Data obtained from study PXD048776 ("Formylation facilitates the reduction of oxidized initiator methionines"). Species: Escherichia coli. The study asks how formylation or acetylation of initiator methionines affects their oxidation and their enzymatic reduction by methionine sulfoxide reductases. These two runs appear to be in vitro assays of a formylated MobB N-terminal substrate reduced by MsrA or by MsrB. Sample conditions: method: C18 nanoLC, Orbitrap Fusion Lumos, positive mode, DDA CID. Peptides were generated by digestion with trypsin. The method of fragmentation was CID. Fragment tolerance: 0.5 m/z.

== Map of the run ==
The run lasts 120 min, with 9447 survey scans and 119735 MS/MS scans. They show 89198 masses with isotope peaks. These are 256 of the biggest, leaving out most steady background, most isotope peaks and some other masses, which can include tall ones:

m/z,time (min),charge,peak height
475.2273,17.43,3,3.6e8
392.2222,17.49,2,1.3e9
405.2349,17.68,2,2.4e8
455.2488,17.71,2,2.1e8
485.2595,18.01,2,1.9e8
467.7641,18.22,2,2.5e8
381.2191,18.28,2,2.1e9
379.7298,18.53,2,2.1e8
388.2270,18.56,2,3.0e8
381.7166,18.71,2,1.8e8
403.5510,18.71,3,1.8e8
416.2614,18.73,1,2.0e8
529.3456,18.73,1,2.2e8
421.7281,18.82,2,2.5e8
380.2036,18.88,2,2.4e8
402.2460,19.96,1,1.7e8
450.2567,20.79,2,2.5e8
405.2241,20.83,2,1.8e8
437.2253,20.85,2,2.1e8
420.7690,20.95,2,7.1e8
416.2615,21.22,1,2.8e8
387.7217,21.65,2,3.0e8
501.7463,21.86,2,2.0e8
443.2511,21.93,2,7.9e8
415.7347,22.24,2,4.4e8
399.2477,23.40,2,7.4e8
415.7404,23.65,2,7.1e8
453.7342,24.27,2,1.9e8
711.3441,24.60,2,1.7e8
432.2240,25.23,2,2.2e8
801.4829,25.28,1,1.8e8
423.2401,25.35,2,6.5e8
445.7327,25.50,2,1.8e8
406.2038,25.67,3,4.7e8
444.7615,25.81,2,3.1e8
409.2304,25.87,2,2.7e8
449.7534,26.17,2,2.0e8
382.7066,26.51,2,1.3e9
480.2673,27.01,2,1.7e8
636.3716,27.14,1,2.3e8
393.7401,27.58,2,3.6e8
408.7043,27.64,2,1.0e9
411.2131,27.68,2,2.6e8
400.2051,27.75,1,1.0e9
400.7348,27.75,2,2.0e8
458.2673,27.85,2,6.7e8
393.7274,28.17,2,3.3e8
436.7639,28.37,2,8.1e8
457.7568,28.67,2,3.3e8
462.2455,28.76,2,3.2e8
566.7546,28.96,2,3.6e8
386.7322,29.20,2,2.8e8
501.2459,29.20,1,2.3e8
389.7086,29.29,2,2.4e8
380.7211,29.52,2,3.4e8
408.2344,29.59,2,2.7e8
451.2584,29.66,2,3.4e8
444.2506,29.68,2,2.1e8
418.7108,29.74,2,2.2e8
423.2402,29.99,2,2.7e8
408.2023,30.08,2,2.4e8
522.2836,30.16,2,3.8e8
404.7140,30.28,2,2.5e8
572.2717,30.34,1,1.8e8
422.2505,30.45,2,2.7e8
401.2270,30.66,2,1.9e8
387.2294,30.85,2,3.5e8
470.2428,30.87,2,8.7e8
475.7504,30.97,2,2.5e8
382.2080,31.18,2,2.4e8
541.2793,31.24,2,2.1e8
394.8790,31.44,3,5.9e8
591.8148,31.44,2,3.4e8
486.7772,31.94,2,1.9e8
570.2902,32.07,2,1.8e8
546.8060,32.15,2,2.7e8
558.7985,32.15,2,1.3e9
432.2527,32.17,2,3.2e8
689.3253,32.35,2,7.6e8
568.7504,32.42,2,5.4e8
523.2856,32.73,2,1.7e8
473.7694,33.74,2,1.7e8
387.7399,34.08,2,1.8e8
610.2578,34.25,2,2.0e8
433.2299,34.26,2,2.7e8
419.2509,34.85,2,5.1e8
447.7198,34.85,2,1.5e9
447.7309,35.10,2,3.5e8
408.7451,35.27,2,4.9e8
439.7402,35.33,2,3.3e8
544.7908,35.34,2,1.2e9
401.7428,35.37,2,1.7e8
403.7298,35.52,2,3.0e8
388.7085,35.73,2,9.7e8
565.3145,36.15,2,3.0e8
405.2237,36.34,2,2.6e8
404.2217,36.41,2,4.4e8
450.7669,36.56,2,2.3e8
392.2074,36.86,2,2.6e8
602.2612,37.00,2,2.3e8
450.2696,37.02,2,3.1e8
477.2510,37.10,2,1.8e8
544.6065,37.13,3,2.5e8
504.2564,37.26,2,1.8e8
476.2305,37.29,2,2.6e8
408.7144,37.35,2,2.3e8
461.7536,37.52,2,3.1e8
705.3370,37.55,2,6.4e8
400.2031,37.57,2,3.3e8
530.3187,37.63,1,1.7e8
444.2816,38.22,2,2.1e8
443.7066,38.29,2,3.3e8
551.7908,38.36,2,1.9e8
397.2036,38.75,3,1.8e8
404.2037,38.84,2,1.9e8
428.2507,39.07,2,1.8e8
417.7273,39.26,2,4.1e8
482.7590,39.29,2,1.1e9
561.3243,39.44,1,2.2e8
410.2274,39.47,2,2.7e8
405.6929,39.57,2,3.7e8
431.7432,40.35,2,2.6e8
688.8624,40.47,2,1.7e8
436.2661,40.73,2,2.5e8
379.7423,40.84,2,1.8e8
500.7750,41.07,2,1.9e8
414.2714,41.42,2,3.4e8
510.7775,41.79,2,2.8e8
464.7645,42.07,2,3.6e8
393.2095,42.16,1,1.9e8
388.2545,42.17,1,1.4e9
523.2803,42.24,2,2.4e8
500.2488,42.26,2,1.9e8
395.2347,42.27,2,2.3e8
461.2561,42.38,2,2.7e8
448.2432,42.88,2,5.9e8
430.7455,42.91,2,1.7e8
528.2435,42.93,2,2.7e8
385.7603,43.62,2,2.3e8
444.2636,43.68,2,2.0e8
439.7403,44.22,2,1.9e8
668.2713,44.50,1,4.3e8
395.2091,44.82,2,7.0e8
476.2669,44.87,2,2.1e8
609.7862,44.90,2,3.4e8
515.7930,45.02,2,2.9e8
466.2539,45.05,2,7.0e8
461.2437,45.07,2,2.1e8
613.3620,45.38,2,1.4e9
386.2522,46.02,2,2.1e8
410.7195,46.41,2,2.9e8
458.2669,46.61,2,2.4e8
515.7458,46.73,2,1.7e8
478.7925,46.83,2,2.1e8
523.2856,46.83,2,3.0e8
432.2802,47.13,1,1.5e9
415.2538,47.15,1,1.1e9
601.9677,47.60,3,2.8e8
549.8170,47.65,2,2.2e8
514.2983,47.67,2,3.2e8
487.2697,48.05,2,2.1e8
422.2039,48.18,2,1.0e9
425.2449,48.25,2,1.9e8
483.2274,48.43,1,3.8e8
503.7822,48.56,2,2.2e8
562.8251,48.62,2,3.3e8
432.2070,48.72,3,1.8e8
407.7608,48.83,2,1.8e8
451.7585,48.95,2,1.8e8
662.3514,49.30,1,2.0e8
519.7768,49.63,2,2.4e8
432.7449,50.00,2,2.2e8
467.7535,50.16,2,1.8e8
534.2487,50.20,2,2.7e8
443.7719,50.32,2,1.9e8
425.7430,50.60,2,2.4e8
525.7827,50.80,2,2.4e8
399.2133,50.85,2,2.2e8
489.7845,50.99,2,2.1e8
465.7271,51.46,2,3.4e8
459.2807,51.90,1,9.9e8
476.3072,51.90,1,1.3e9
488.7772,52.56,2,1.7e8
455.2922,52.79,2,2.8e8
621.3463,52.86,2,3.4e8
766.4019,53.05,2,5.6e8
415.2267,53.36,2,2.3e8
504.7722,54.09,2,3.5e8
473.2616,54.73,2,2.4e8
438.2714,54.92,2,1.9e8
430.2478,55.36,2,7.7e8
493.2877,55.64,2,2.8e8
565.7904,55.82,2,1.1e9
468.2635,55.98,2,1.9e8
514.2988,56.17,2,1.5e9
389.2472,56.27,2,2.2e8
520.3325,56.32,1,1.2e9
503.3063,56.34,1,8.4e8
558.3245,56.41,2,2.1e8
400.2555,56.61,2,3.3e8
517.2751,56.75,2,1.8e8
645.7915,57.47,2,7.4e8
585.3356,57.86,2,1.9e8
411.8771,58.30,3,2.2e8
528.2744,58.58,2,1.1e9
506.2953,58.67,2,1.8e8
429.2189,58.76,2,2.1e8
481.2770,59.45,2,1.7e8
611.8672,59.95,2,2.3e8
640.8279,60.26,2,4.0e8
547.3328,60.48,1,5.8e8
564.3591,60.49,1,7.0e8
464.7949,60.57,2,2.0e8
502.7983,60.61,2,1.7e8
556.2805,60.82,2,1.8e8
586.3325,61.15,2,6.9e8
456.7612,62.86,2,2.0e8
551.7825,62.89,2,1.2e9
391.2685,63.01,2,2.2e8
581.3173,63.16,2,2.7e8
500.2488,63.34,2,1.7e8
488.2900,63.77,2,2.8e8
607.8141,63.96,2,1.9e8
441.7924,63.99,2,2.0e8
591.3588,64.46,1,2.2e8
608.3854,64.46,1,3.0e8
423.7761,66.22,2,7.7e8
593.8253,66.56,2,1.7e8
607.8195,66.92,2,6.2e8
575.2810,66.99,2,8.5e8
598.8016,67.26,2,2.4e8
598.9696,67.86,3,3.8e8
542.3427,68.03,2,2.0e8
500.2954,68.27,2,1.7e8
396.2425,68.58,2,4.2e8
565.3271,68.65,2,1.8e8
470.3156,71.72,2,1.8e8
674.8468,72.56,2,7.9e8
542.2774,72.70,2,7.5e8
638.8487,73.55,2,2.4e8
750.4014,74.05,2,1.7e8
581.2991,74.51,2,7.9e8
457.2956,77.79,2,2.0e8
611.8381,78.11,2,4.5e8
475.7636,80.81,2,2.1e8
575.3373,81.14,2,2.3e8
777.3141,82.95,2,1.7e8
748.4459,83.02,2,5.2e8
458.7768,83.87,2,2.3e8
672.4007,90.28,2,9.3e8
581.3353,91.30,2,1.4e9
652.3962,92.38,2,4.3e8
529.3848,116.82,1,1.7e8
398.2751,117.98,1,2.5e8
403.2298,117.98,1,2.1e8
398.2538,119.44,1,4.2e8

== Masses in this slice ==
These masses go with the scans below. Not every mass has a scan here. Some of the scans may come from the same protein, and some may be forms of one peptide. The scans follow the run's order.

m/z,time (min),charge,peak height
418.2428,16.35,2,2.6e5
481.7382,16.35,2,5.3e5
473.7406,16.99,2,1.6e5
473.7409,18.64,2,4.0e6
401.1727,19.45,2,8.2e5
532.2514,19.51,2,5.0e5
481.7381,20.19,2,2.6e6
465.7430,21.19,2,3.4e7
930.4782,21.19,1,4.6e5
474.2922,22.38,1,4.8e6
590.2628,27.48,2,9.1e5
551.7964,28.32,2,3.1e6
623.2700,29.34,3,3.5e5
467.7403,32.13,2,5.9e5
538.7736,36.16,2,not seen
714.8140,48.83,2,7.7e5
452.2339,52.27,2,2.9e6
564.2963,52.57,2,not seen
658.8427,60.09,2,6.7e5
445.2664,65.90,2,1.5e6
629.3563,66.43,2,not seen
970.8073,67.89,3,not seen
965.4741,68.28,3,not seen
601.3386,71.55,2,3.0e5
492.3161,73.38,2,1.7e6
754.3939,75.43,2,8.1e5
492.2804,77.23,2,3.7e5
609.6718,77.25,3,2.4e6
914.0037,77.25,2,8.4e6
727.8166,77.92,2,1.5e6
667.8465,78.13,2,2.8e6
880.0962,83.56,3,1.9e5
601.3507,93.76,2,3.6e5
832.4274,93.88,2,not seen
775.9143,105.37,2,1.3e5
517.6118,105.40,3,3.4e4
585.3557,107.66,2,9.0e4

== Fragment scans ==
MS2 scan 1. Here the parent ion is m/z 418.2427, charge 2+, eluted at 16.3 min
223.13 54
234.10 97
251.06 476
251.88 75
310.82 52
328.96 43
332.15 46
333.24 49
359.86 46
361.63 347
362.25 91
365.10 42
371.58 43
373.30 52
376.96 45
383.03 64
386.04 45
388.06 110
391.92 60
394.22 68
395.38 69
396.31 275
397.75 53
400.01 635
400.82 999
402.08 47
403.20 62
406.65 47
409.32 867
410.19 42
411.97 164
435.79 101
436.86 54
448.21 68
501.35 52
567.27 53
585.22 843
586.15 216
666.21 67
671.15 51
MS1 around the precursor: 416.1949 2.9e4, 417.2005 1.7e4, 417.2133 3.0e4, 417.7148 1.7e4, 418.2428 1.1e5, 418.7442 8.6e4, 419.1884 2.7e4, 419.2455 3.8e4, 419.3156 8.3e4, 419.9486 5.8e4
Matches:
- LHHLTSK | 0.99
Assignments: y2 at 234.10 | y4 at 448.21 | y5 at 585.22 | y6++ at 361.63 | b2 at 251.06 | b3 at 388.06 | b4 at 501.35 | y5-H2O at 567.27 | a2 at 223.13 | precursor-H2O++ at 409.32 | y5 isotope at 586.15

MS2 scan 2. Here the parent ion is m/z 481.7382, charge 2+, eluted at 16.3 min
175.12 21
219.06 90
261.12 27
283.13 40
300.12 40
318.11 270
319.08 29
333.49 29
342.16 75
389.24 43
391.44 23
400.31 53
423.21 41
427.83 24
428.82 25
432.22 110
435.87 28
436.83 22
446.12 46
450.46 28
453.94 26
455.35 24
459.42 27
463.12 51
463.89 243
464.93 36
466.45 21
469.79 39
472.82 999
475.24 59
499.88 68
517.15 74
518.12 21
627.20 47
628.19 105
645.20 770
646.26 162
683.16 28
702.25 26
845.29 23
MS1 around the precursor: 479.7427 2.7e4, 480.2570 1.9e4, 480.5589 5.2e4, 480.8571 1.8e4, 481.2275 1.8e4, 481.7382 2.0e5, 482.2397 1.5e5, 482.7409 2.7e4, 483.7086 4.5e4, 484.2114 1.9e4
Matches:
- VW[Dioxidation]QQQGGK | 0.90
Assignments: y3 at 261.12 | y4 at 389.24 | y5 at 517.15 | y6 at 645.20 | y7++ at 432.22 | b2 at 318.11 | b3 at 446.12 | b5 at 702.25 | y6-NH3 at 628.19 | b2-H2O at 300.12 | precursor-H2O++ at 472.82 | y5 isotope at 518.12 | y6 isotope at 646.26

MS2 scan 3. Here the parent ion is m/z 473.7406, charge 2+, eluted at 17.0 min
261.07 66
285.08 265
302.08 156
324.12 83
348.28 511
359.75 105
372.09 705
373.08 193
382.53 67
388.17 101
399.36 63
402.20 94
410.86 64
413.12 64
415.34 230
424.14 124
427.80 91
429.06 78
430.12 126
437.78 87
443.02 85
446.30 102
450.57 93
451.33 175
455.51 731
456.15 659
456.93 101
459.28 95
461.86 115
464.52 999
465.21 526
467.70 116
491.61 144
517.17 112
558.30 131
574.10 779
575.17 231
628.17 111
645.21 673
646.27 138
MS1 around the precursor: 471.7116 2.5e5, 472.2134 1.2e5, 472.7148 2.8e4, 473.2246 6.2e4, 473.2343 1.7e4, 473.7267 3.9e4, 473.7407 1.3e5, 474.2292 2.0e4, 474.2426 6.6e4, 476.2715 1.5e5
Compared with scan 2, the neutral mass is about 16.00 Da lighter. Shared peaks include that scan's y3, y5 and y6. Shifted by that mass, divided by the ion's charge: that scan's b2 to 302.08, b3 to 430.12, y7++ to 424.14.
Matches:
- VW[Oxidation]QQQGGK | 0.90
Assignments: y3 at 261.07 | y5 at 517.17 | y6 at 645.21 | y7++ at 424.14 | b2 at 302.08 | b3 at 430.12 | b4 at 558.30 | b3-NH3 at 413.12 | a3 at 402.20 | precursor-H2O++ at 464.52 | y6 isotope at 646.27

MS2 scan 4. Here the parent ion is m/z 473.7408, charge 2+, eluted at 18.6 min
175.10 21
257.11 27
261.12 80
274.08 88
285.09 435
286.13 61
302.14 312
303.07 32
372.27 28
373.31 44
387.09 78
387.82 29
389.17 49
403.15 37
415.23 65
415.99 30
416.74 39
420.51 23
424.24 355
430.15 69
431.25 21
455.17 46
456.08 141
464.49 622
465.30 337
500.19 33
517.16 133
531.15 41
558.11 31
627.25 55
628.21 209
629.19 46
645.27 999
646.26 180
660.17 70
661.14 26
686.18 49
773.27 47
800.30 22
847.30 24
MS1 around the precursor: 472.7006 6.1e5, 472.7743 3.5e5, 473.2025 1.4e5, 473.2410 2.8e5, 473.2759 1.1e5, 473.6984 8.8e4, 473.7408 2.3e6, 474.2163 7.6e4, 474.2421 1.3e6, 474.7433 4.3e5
Same precursor as scan 3, but 2 min later. The peaks in common include that scan's b2, b3, b4, y3, y5, y6 and y7++.
Matches:
- VW[Oxidation]QQQGGK | 0.75
Assignments: y3 at 261.12 | y4 at 389.17 | y5 at 517.16 | y6 at 645.27 | y7 at 847.30 | y7++ at 424.24 | b2 at 302.14 | b3 at 430.15 | b4 at 558.11 | b5 at 686.18 | b7 at 800.30 | y5-NH3 at 500.19 | y6-H2O at 627.25 | y6-NH3 at 628.21 | a2 at 274.08 | precursor-H2O++ at 464.49 | b3 isotope at 431.25 | y6-NH3 isotope at 629.19 | y6 isotope at 646.26

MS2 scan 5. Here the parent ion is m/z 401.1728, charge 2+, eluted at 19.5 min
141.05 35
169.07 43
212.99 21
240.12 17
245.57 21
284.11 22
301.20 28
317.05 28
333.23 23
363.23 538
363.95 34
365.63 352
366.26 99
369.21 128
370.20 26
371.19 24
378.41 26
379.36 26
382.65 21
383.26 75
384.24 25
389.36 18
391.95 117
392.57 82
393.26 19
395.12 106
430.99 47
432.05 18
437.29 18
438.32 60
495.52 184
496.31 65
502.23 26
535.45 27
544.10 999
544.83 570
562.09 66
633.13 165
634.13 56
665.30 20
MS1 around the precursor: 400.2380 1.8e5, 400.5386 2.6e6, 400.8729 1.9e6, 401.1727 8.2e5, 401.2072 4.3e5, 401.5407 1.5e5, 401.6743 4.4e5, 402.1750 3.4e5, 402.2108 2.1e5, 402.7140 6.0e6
Matches:
- APAMM[Oxidation]AGH | 0.90
- APAM[Oxidation]MAGH | 0.05
Assignments for the first candidate: y2 at 212.99 | y3 at 284.11 | y4 at 430.99 | y5 at 562.09 | y6 at 633.13 | y6++ at 317.05 | y7++ at 365.63 | b2 at 169.07 | b3 at 240.12 | a2 at 141.05 | precursor-H2O++ at 391.95 | y4 isotope at 432.05 | y6 isotope at 634.13

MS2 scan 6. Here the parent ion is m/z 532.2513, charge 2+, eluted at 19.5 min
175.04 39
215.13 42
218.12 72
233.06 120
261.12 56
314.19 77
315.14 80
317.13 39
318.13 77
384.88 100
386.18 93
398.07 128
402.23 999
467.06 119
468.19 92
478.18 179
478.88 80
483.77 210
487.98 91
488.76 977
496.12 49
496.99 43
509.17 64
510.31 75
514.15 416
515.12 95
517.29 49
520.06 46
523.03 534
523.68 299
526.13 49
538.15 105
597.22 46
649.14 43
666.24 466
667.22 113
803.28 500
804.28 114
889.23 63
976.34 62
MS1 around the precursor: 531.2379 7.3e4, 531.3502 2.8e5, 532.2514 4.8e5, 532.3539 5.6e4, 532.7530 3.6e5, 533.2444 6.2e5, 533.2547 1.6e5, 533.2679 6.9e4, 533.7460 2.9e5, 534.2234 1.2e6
Matches:
- PYHQAYER | 0.99
Assignments: y1 at 175.04 | y3 at 467.06 | y4 at 538.15 | y5 at 666.24 | y6 at 803.28 | y6++ at 402.23 | y7++ at 483.77 | b2 at 261.12 | b3 at 398.07 | b4 at 526.13 | b5 at 597.22 | b7 at 889.23 | y5-NH3 at 649.14 | b4-NH3 at 509.17 | a2 at 233.06 | precursor-H2O++ at 523.03 | y5 isotope at 667.22 | y6 isotope at 804.28

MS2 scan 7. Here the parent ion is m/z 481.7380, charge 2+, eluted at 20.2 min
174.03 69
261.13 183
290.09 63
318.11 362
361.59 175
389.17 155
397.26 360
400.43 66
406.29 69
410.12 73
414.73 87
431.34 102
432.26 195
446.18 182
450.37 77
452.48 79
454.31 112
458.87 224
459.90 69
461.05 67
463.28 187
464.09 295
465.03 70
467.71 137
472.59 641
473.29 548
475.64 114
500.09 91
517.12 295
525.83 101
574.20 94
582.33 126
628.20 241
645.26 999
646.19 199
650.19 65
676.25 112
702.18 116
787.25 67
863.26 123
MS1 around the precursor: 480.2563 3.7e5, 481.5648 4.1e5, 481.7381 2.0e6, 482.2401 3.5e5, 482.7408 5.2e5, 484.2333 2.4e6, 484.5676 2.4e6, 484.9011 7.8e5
Same precursor as scan 2, but 4 min later. The peaks in common include that scan's b2, b3, b5, y3, y4, y5, y6 and y7++.
Matches:
- VW[Dioxidation]QQQGGK | 0.90
Assignments: y3 at 261.13 | y4 at 389.17 | y5 at 517.12 | y6 at 645.26 | y7 at 863.26 | y7++ at 432.26 | b2 at 318.11 | b3 at 446.18 | b4 at 574.20 | b5 at 702.18 | a2 at 290.09 | precursor-H2O++ at 472.59 | y6 isotope at 646.19

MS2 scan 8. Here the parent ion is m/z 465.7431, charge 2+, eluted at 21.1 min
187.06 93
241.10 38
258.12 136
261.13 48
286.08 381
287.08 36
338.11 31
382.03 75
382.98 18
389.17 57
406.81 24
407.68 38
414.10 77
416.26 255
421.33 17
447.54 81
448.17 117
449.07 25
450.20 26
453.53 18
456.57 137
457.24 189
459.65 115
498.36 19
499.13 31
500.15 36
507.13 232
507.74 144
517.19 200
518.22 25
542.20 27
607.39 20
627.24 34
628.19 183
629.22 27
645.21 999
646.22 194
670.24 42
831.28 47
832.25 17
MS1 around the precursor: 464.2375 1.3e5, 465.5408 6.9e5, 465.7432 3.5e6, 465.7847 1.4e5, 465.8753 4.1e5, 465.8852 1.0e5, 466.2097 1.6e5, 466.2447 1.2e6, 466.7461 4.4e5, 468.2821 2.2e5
Compared with scan 3, this peptide measures about 15.99 Da lighter. Shared peaks include scan 3's y3, y5 and y6. Moved by the same mass, divided by the ion's charge: that scan's b2 to 286.08, b3 to 414.10, b4 to 542.20, y7++ to 416.26.
Matches:
- VWQQQGGK | 0.99
Assignments: y3 at 261.13 | y4 at 389.17 | y5 at 517.19 | y6 at 645.21 | y7 at 831.28 | y7++ at 416.26 | b2 at 286.08 | b3 at 414.10 | b4 at 542.20 | b5 at 670.24 | y2-NH3 at 187.06 | y5-NH3 at 500.15 | y6-H2O at 627.24 | y6-NH3 at 628.19 | a2 at 258.12 | precursor-H2O++ at 456.57 | y5 isotope at 518.22 | y6-NH3 isotope at 629.22 | y6 isotope at 646.22 | y7 isotope at 832.25

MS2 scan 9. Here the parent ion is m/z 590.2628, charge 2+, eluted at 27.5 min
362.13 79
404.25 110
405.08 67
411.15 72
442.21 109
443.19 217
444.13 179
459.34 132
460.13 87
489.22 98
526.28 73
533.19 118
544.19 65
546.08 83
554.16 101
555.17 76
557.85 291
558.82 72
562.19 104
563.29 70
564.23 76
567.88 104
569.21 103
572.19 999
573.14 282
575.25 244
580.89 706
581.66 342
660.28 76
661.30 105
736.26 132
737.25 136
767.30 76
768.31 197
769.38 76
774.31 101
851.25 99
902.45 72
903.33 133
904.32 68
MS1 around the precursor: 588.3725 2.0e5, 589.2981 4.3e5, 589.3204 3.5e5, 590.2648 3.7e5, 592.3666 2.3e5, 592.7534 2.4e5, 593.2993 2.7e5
Matches: no reliable match

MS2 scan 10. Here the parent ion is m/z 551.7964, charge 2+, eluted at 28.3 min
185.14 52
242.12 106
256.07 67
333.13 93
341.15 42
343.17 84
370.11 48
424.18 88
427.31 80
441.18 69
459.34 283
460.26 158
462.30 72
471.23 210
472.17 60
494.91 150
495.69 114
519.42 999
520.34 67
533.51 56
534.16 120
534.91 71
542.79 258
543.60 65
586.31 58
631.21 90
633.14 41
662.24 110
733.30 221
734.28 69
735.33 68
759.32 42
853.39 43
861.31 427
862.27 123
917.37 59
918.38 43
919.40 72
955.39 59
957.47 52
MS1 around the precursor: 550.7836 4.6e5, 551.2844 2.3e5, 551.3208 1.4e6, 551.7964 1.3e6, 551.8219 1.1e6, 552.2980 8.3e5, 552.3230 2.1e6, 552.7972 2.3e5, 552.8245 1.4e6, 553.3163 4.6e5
Matches:
- LQQALSETGR | 0.99
Assignments: y3 at 333.13 | y4 at 462.30 | y6 at 662.24 | y7 at 733.30 | y8 at 861.31 | b2 at 242.12 | b3 at 370.11 | b4 at 441.18 | b4-NH3 at 424.18 | b8-H2O at 853.39 | precursor-H2O++ at 542.79 | y7 isotope at 734.28 | y8 isotope at 862.27

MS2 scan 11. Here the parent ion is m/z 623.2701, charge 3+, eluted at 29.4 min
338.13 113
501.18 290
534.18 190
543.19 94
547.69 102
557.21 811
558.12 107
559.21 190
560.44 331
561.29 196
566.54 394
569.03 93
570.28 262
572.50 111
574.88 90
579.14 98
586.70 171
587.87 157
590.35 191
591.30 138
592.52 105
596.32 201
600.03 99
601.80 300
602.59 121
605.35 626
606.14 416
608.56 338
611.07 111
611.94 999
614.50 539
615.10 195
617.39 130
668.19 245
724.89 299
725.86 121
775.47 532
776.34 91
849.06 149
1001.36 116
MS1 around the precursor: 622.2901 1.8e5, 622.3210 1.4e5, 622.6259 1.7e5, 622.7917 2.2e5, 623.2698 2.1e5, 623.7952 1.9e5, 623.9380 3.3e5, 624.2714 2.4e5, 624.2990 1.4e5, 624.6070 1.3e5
Matches:
- GNM[Oxidation]TSEM[Oxidation]DGAIAYGHPGK | 0.60
Assignments: y11++ at 543.19 | y14++ at 724.89 | y15++ at 775.47 | y16++ at 849.06 | y16+++ at 566.54 | b11++ at 570.28

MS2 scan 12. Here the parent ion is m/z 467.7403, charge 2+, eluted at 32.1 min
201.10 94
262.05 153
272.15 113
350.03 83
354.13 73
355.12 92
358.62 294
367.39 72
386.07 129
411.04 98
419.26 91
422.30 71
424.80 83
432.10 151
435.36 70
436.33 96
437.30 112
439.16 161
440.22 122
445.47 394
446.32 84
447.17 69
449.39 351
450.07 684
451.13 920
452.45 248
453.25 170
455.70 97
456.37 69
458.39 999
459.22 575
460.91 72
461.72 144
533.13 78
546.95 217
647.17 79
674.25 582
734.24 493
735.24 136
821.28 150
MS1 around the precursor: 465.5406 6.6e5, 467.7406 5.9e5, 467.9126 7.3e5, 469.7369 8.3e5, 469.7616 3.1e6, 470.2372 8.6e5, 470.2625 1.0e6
Matches:
- ISSNFNPR | 0.99
Assignments: y2 at 272.15 | y3 at 386.07 | y4 at 533.13 | y5 at 647.17 | y6 at 734.24 | y7 at 821.28 | y7++ at 411.04 | b2 at 201.10 | precursor-H2O++ at 458.39 | y6 isotope at 735.24

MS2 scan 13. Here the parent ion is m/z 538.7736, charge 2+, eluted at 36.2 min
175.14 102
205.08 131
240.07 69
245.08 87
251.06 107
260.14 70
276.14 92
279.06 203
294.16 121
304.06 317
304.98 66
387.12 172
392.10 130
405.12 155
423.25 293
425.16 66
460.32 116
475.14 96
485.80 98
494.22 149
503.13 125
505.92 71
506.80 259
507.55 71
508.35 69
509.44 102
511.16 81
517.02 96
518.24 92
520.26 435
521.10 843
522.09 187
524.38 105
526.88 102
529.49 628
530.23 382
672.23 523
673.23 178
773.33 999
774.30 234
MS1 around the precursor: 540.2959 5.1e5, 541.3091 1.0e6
Matches:
- M[Oxidation]GVTPSEALR | 0.90
Assignments: y1 at 175.14 | y6 at 672.23 | y7 at 773.33 | b2 at 205.08 | b3 at 304.06 | b4 at 405.12 | b4-H2O at 387.12 | a3 at 276.14 | precursor-H2O++ at 529.49 | y6 isotope at 673.23 | y7 isotope at 774.30

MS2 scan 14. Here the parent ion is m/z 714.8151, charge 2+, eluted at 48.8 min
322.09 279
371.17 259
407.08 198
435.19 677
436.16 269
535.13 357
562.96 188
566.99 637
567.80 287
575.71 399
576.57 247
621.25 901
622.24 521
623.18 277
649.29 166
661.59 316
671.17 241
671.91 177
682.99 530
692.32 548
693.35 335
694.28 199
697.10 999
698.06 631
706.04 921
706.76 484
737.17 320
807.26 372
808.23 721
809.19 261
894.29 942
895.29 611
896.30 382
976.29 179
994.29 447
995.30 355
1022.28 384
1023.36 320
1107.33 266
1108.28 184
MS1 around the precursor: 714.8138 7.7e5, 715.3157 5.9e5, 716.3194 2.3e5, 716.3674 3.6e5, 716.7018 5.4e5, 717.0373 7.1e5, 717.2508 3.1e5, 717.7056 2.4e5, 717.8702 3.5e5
Matches:
- YDQQSDAWIM[Oxidation]R | 0.99
Assignments: y2 at 322.09 | y3 at 435.19 | y4 at 621.25 | y5 at 692.32 | y6 at 807.26 | y7 at 894.29 | y8 at 1022.28 | y9++ at 575.71 | b3 at 407.08 | b4 at 535.13 | b6 at 737.17 | b7 at 808.23 | b8 at 994.29 | b9 at 1107.33 | b8-H2O at 976.29 | precursor-H2O++ at 706.04 | y3 isotope at 436.16 | b7 isotope at 809.19 | y7 isotope at 895.29 | b8 isotope at 995.30 | b9 isotope at 1108.28

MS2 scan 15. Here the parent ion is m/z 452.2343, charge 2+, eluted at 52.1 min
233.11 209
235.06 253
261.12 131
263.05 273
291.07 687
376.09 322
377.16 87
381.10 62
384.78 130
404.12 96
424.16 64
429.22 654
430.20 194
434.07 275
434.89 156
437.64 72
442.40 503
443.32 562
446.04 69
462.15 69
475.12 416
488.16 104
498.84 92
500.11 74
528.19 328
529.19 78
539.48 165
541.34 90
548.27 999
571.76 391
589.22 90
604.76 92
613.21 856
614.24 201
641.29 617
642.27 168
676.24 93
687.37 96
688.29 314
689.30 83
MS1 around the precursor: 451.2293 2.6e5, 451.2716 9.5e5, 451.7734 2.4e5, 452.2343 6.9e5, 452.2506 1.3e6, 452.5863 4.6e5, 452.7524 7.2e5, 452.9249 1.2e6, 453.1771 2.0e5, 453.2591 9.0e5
Matches:
- [Acetyl]-M[Oxidation]TLDLPR | 0.45
Assignments: y4 at 500.11 | y5 at 613.21 | b2 at 291.07 | b3 at 404.12 | a2 at 263.05 | a3 at 376.09 | precursor-H2O++ at 443.32

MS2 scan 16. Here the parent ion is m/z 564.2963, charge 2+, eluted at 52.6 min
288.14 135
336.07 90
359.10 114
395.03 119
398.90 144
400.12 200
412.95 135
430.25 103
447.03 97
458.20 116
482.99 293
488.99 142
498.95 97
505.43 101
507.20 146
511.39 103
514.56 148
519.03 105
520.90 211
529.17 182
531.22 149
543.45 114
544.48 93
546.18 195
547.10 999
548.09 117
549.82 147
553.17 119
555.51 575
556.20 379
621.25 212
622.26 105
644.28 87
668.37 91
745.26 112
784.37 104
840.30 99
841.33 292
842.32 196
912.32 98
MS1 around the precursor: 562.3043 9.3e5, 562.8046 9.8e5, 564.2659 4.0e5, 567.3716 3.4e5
Matches:
- SGAAGYYVAIR | 0.99
Assignments: y2 at 288.14 | y3 at 359.10 | y4 at 458.20 | y5 at 621.25 | y6 at 784.37 | y7 at 841.33 | y8 at 912.32 | y10++ at 520.90 | b6 at 507.20 | b9 at 840.30 | precursor-H2O++ at 555.51 | precursor-NH3++ at 556.20 | y5 isotope at 622.26 | y7 isotope at 842.32

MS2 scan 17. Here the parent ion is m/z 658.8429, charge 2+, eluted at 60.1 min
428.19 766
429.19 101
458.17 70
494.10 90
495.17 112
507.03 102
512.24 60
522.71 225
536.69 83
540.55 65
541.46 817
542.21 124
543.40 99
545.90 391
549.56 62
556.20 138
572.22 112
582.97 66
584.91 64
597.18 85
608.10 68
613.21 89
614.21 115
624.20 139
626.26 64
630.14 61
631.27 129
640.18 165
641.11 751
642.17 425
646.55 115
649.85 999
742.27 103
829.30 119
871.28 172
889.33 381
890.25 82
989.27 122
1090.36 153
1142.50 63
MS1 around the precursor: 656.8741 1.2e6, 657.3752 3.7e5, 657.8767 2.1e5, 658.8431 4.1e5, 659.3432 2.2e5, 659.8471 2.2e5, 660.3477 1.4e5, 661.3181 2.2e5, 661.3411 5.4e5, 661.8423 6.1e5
Matches:
- LLTC[Carbamidomethyl]SWQPGVR | 0.99
Assignments: y4 at 428.19 | y5 at 556.20 | y6 at 742.27 | y7 at 829.30 | y8 at 989.27 | y8++ at 495.17 | y9 at 1090.36 | y9++ at 545.90 | b7 at 889.33 | b10 at 1142.50 | y9-H2O++ at 536.69 | b7-H2O at 871.28 | precursor-H2O++ at 649.85 | y4 isotope at 429.19 | b7 isotope at 890.25

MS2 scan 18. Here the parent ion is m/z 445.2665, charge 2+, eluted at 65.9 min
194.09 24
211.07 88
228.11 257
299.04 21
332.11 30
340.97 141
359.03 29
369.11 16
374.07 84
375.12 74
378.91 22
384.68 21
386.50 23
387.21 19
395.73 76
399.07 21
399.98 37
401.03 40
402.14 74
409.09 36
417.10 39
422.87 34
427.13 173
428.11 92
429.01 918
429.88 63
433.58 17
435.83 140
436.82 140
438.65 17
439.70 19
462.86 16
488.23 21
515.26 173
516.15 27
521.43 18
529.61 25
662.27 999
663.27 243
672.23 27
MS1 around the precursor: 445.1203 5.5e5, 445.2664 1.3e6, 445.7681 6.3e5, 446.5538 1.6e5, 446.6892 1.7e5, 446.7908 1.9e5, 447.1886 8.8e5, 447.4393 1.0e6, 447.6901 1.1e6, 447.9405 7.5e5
Matches:
- VQFLNIR | 0.95
Assignments: y3 at 402.14 | y4 at 515.26 | y5 at 662.27 | y6++ at 395.73 | b2 at 228.11 | b3 at 375.12 | b4 at 488.23 | b2-NH3 at 211.07 | y4 isotope at 516.15 | y5 isotope at 663.27

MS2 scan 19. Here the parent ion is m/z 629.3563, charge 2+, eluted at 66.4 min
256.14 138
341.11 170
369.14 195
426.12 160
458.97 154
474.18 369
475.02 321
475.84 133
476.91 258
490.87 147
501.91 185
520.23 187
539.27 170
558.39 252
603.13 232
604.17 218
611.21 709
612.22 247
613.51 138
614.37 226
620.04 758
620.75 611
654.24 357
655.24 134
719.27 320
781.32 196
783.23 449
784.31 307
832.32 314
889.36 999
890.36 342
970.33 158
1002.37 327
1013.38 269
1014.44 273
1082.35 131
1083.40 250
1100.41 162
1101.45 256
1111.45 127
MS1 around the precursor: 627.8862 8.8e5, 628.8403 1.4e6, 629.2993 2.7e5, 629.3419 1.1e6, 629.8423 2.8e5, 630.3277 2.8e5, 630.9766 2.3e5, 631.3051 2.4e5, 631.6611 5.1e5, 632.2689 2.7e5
Matches:
- AAIIGLDDASIAK | 0.99
Assignments: y7 at 719.27 | y8 at 832.32 | y9 at 889.36 | y10 at 1002.37 | y10++ at 501.91 | y11++ at 558.39 | b3 at 256.14 | b4 at 369.14 | b5 at 426.12 | b6 at 539.27 | b7 at 654.24 | b12 at 1111.45 | a4 at 341.11 | precursor-H2O++ at 620.04 | b7 isotope at 655.24 | y9 isotope at 890.36

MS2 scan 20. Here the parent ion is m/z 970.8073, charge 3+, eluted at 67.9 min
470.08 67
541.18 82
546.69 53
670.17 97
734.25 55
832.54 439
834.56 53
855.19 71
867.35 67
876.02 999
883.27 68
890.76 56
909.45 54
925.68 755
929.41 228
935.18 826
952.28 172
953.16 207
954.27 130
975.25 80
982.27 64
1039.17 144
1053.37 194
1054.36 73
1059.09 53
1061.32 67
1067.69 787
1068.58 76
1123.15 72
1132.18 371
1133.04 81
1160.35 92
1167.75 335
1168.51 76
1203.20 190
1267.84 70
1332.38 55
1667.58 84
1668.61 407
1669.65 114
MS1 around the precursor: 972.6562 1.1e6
Matches: no confident match

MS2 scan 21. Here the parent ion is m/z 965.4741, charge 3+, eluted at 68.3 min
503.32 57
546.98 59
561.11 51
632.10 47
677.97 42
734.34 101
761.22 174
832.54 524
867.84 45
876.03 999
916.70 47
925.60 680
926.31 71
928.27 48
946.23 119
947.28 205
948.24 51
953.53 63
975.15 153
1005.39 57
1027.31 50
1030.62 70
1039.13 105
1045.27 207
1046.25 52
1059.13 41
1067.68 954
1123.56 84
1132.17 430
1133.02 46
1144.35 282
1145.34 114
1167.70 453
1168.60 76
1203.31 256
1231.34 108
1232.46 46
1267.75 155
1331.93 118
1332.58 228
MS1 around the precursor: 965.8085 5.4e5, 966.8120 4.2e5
Matches:
- AC[Carbamidomethyl]EEAAEGQVVSPVNFNSPGQVVIAGHK | 0.99
Assignments: y10 at 1005.39 | y10++ at 503.32 | y14++ at 734.34 | y16++ at 832.54 | y17++ at 876.03 | y18++ at 925.60 | y19++ at 975.15 | y20++ at 1039.13 | y21++ at 1067.68 | y22++ at 1132.17 | y23++ at 1167.70 | y24++ at 1203.31 | y25++ at 1267.75 | y26++ at 1332.58 | b5 at 561.11 | b6 at 632.10 | b7 at 761.22 | b9 at 946.23 | b10 at 1045.27 | b11 at 1144.35 | b12 at 1231.34 | b9-H2O at 928.27 | b10-H2O at 1027.31 | y22-NH3++ or y22-H2O++ at 1123.56 | b10 isotope at 1046.25 | b11 isotope at 1145.34 | b12 isotope at 1232.46

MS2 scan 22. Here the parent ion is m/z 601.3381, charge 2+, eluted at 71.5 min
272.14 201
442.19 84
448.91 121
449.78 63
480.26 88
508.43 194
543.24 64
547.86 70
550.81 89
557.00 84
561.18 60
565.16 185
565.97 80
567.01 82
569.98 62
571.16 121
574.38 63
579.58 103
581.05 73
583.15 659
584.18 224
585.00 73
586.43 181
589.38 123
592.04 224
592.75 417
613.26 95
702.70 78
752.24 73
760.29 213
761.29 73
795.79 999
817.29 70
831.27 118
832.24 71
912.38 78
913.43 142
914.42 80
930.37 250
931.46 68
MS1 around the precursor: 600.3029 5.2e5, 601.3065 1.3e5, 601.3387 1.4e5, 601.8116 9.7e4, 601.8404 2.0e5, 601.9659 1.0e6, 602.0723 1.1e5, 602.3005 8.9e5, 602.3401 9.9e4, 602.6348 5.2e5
Matches:
- SVALAFNNLPR | 0.99
Assignments: y2 at 272.14 | y5 at 613.26 | y6 at 760.29 | y7 at 831.27 | y9++ at 508.43 | b5 at 442.19 | b6 at 589.38 | b8 at 817.29 | b9 at 930.37 | b6-H2O at 571.16 | b9-H2O at 912.38 | b9-NH3 at 913.43 | a6 at 561.18 | precursor-H2O++ at 592.75 | y6 isotope at 761.29 | y7 isotope at 832.24 | b9-NH3 isotope at 914.42 | b9 isotope at 931.46

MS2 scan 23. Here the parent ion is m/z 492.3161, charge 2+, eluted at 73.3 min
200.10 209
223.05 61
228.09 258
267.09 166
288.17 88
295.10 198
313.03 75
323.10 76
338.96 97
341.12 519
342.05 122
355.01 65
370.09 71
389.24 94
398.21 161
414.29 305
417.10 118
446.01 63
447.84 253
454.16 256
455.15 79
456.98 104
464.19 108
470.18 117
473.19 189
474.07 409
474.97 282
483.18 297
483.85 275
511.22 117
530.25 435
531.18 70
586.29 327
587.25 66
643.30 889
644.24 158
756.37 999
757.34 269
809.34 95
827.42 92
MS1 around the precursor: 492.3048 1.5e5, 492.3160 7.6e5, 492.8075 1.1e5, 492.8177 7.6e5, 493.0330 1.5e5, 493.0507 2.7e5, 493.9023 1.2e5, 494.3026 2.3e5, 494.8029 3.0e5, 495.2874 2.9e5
Matches:
- NLLIGNVIK | 0.99
Assignments: y4 at 473.19 | y5 at 530.25 | y6 at 643.30 | y7 at 756.37 | b2 at 228.09 | b3 at 341.12 | b4 at 454.16 | b5 at 511.22 | b3-H2O at 323.10 | a2 at 200.10 | a3 at 313.03 | precursor-H2O++ at 483.18 | b4 isotope at 455.15 | y5 isotope at 531.18 | y6 isotope at 644.24 | y7 isotope at 757.34

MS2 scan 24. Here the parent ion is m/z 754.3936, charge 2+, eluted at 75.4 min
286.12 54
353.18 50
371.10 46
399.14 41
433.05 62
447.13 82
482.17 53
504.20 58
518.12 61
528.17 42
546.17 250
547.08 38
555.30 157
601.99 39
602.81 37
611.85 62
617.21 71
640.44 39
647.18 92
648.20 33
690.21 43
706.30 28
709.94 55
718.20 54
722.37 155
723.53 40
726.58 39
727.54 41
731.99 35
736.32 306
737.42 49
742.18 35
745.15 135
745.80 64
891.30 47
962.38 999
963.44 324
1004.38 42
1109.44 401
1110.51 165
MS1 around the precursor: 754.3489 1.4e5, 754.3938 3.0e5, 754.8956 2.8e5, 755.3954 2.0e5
Matches:
- VDAIM[Oxidation]PTFIETVR | 0.99
Assignments: y4 at 504.20 | y5 at 617.21 | y7++ at 433.05 | y8 at 962.38 | y9 at 1109.44 | y9++ at 555.30 | y10++ at 611.85 | y11++ at 647.18 | b3 at 286.12 | b4 at 399.14 | b5 at 546.17 | b8 at 891.30 | b9 at 1004.38 | b5-H2O at 528.17 | a4 at 371.10 | a5 at 518.12 | precursor-H2O++ at 745.15 | b5 isotope at 547.08 | y8 isotope at 963.44 | y9 isotope at 1110.51

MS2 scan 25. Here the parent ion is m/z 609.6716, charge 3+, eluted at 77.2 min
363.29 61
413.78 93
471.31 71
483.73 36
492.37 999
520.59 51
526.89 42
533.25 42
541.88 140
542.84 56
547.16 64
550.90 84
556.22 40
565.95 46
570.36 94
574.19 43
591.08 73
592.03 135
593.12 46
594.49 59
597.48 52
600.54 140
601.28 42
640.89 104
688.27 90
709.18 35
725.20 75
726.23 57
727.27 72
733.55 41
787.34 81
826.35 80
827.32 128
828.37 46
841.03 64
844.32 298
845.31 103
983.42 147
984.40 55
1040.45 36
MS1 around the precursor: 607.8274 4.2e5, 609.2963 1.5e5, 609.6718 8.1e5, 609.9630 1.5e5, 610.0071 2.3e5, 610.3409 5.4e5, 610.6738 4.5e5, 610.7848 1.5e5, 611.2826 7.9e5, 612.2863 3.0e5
Matches:
- ITFNAPTVPVVNNVDVK | 0.99
Assignments: y5 at 574.19 | y6 at 688.27 | y7 at 787.34 | y9 at 983.42 | y9++ at 492.37 | y10++ at 541.88 | y11++ at 592.03 | y12++ at 640.89 | b5 at 547.16 | b8 at 844.32 | b9++ at 471.31 | b10 at 1040.45 | b10++ at 520.59 | b11++ at 570.36 | b16++ at 841.03 | y5-H2O at 556.22 | b7-H2O at 727.27 | b8-H2O at 826.35 | b8-NH3 at 827.32 | b8-H2O++ at 413.78 | b8-NH3 isotope at 828.37 | b8 isotope at 845.31 | y9 isotope at 984.40

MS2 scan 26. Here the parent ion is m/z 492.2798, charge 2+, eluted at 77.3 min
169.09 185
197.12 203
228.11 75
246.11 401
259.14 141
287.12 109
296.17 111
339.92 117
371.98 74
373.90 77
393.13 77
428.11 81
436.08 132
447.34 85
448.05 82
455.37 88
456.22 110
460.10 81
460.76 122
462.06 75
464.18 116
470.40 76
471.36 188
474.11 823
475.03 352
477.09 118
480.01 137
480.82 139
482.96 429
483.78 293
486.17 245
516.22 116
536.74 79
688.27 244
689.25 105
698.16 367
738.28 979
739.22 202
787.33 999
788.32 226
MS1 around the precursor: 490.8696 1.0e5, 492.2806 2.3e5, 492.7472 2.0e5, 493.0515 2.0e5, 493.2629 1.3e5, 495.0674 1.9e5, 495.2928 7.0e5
Relative to scan 25, the neutral mass is about 843.45 Da lighter. The two peak together, so the shorter may have broken off the longer in the ion source. The peaks in common include scan 25's y6 and y7. Moved by the same mass: that scan's b10 to 197.12 (b2 here).
Matches:
- PVVNNVDVK | 0.95
Assignments: y2 at 246.11 | y4 at 460.10 | y6 at 688.27 | y7 at 787.33 | b2 at 197.12 | b3 at 296.17 | b7 at 738.28 | y2-H2O at 228.11 | b4-NH3 at 393.13 | a2 at 169.09 | precursor-H2O++ at 482.96 | y6 isotope at 689.25 | b7 isotope at 739.22 | y7 isotope at 788.32

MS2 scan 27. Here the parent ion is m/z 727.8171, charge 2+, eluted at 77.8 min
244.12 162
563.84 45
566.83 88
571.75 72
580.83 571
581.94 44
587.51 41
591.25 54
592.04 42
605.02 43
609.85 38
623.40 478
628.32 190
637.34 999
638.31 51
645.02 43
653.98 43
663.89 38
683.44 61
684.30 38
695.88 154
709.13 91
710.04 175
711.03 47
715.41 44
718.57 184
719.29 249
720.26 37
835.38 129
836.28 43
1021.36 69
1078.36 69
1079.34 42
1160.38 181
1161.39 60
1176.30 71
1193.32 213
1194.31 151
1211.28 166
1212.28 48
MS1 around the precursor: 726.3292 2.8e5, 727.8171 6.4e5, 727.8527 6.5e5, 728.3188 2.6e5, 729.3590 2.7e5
Matches:
- M[Oxidation]NN[Deamidated]GWDEFSIPK | 0.90
- M[Oxidation]N[Deamidated]NGWDEFSIPK | 0.05
Assignments for the first candidate: y2 at 244.12 | y5 at 591.25 | y7 at 835.38 | y8 at 1021.36 | y9 at 1078.36 | b10 at 1211.28 | y10-NH3 at 1176.30 | y10 or b10-H2O at 1193.32 | precursor-H2O++ at 718.57 | y7 isotope at 836.28 | y9 isotope at 1079.34 | b10 isotope at 1212.28

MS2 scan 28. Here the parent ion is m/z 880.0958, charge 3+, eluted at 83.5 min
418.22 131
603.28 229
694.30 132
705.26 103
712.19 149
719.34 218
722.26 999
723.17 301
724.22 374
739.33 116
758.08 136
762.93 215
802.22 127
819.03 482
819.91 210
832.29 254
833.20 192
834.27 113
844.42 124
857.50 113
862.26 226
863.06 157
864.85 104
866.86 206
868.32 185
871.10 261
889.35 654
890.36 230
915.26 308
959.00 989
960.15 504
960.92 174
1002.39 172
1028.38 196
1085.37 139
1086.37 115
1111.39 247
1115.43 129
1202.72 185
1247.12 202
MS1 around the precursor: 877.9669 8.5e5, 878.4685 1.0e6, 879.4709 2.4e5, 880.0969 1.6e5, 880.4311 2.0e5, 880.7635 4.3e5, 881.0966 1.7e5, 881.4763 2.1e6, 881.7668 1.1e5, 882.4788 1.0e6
Compared with scan 19, the neutral mass is about 1380.57 Da heavier. Recurring here: scan 19's y7, y8, y9 and y10.
Matches:
- FM[Oxidation]QEAVPEGTGAM[Oxidation]AAIIGLDDASIAK | 0.90
Assignments: y4 at 418.22 | y7 at 719.34 | y8 at 832.29 | y9 at 889.35 | y10 at 1002.39 | y11 at 1115.43 | y20++ at 959.00 | b6 at 722.26 | b16++ at 819.03 | b22++ at 1111.39 | b6-NH3 at 705.26 | b7-NH3 at 802.22 | b6 isotope at 723.17 | y9 isotope at 890.36

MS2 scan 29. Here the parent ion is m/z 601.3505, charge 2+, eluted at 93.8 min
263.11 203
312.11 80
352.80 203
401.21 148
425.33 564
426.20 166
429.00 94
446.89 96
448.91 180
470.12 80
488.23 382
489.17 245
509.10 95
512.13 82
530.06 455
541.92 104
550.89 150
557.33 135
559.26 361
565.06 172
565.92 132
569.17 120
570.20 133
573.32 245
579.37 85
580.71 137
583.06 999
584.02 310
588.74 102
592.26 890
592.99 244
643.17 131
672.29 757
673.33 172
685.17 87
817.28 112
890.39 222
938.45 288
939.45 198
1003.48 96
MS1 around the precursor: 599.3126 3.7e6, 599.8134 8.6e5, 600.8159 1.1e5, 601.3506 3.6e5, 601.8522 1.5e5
Matches:
- TPLW[Dioxidation]LASLIR | 0.90
Assignments: y3 at 401.21 | y4 at 488.23 | y5 at 559.26 | y6 at 672.29 | y7 at 890.39 | y8 at 1003.48 | y9++ at 550.89 | b3 at 312.11 | b4 at 530.06 | b5 at 643.17 | b4-H2O at 512.13 | precursor-H2O++ at 592.26 | y6 isotope at 673.33

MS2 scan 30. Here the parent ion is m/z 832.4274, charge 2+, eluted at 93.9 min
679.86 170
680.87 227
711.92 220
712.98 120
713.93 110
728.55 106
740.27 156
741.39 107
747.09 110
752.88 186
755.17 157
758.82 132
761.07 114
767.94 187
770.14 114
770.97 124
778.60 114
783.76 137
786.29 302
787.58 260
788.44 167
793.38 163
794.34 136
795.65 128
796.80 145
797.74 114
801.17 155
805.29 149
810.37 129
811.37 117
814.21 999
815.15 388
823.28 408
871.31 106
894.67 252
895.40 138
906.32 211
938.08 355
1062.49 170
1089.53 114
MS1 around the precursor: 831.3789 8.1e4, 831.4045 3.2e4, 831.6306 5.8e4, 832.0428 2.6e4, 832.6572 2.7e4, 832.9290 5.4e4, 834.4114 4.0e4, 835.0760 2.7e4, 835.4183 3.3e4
Matches:
- SALVC[Carbamidomethyl]AGVIDFADAVR | 0.40
Assignments: y7 at 793.38 | y8 at 906.32 | y10 at 1062.49 | b9 at 871.31 | b8-H2O at 740.27 | precursor-H2O++ at 823.28

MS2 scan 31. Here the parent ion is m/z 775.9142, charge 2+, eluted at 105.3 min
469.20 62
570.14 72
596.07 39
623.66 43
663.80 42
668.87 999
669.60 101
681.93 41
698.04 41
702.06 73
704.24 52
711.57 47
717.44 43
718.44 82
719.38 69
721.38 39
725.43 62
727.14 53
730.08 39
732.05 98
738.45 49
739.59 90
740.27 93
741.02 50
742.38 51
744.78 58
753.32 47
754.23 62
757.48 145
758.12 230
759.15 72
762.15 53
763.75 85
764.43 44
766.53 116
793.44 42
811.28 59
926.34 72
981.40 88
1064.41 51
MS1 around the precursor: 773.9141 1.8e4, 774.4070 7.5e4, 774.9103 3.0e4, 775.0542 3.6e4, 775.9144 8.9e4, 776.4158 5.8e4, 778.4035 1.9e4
Matches:
- ITPEALDAAVTFFR | 0.99
Assignments: y3 at 469.20 | y4 at 570.14 | y8 at 926.34 | y12++ at 668.87 | b10 at 981.40 | b11-H2O at 1064.41 | y6 or b7 at 740.27

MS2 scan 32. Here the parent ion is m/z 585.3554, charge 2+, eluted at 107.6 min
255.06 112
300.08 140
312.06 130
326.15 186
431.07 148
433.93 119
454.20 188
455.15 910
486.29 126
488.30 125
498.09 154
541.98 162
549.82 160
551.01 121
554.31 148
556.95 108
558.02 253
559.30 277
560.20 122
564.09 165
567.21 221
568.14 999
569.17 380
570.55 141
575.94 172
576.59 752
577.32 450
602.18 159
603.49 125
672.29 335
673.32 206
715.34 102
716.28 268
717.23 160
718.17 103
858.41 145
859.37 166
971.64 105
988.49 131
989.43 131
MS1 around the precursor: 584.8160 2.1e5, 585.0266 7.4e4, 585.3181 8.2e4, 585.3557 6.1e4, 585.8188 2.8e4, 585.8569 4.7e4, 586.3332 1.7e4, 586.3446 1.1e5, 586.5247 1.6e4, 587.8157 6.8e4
Against scan 29, this peptide measures about 31.99 Da lighter. Recurring here: scan 29's b3, y4, y5 and y6. Moved by the same mass: scan 29's b4 to 498.09, y7 to 858.41, y8 to 971.64.
Matches:
- TPLWLASLIR | 0.99
Assignments: y4 at 488.30 | y5 at 559.30 | y6 at 672.29 | y7 at 858.41 | y8 at 971.64 | y8++ at 486.29 | b3 at 312.06 | b4 at 498.09 | precursor-H2O++ at 576.59 | precursor-NH3++ at 577.32 | y5 isotope at 560.20

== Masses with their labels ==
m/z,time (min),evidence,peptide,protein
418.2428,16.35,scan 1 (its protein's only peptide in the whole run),LHHLTSK,ybhQ (rests on one peptide)
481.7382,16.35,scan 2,VW[Dioxidation]QQQGGK,fabD
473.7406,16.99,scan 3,VW[Oxidation]QQQGGK,fabD
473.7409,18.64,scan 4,VW[Oxidation]QQQGGK (uncertain),"fabD, if the peptide is right"
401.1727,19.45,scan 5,APAMM[Oxidation]AGH (site uncertain),fabD
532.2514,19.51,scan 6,PYHQAYER,purU
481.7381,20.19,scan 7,VW[Dioxidation]QQQGGK,fabD
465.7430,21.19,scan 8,VWQQQGGK,fabD
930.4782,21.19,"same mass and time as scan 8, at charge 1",VWQQQGGK,fabD
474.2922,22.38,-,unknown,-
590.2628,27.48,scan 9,unknown,-
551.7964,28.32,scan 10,LQQALSETGR,yjfP
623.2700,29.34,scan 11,GNM[Oxidation]TSEM[Oxidation]DGAIAYGHPGK (uncertain),"nanY, if the peptide is right"
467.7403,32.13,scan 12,ISSNFNPR,mepM
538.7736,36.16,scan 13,M[Oxidation]GVTPSEALR,relB
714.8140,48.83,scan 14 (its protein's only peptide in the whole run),YDQQSDAWIM[Oxidation]R,yebV (rests on one peptide)
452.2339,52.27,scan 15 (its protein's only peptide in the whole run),[Acetyl]-M[Oxidation]TLDLPR (only a guess),"tonB, if the peptide is right (rests on one peptide)"
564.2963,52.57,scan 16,SGAAGYYVAIR,mepM
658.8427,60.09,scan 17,LLTC[Carbamidomethyl]SWQPGVR,yjfP
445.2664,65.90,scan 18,VQFLNIR,potB
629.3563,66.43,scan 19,AAIIGLDDASIAK,fabD
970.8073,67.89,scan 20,unknown,-
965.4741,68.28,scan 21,AC[Carbamidomethyl]EEAAEGQVVSPVNFNSPGQVVIAGHK,fabD
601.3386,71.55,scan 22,SVALAFNNLPR,mepM
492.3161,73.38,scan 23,NLLIGNVIK,potB
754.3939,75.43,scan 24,VDAIM[Oxidation]PTFIETVR,ypfH
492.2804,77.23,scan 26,PVVNNVDVK,fabD
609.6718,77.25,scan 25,ITFNAPTVPVVNNVDVK,fabD
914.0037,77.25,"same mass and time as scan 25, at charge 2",ITFNAPTVPVVNNVDVK,fabD
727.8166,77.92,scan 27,M[Oxidation]NN[Deamidated]GWDEFSIPK (site uncertain),aphA
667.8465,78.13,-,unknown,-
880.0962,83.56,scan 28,FM[Oxidation]QEAVPEGTGAM[Oxidation]AAIIGLDDASIAK,fabD
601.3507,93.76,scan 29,TPLW[Dioxidation]LASLIR,nanY
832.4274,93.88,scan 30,SALVC[Carbamidomethyl]AGVIDFADAVR (only a guess),"fabD, if the peptide is right"
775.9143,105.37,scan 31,ITPEALDAAVTFFR,yjfP
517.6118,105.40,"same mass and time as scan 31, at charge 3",ITPEALDAAVTFFR,yjfP
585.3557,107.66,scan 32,TPLWLASLIR,nanY

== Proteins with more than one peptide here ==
- Scans 2, 3, 5, 7, 8, 19, 21, 25, 26 and 28: 7 peptides of Malonyl CoA-acyl carrier protein transacylase (fabD, P0AAI9). These scans cover residues 76-91, 120-173 and 219-235 of its 309 residues. Scans 4 and 30 may belong here too.
- Scans 10, 17 and 31: 3 peptides of Esterase YjfP (yjfP, P39298). These scans cover residues 208-217, 220-230 and 233-246 of its 249 residues.
- Scans 12, 16 and 22: 3 peptides of Murein DD-endopeptidase MepM (mepM, P0AFS9). These scans cover residues 7-17, 295-302 and 341-351 of its 440 residues.
- Scans 18 and 23: 2 peptides of Spermidine/putrescine transport system permease protein PotB (potB, P0AFK4). These scans cover residues 223-238 of its 275 residues.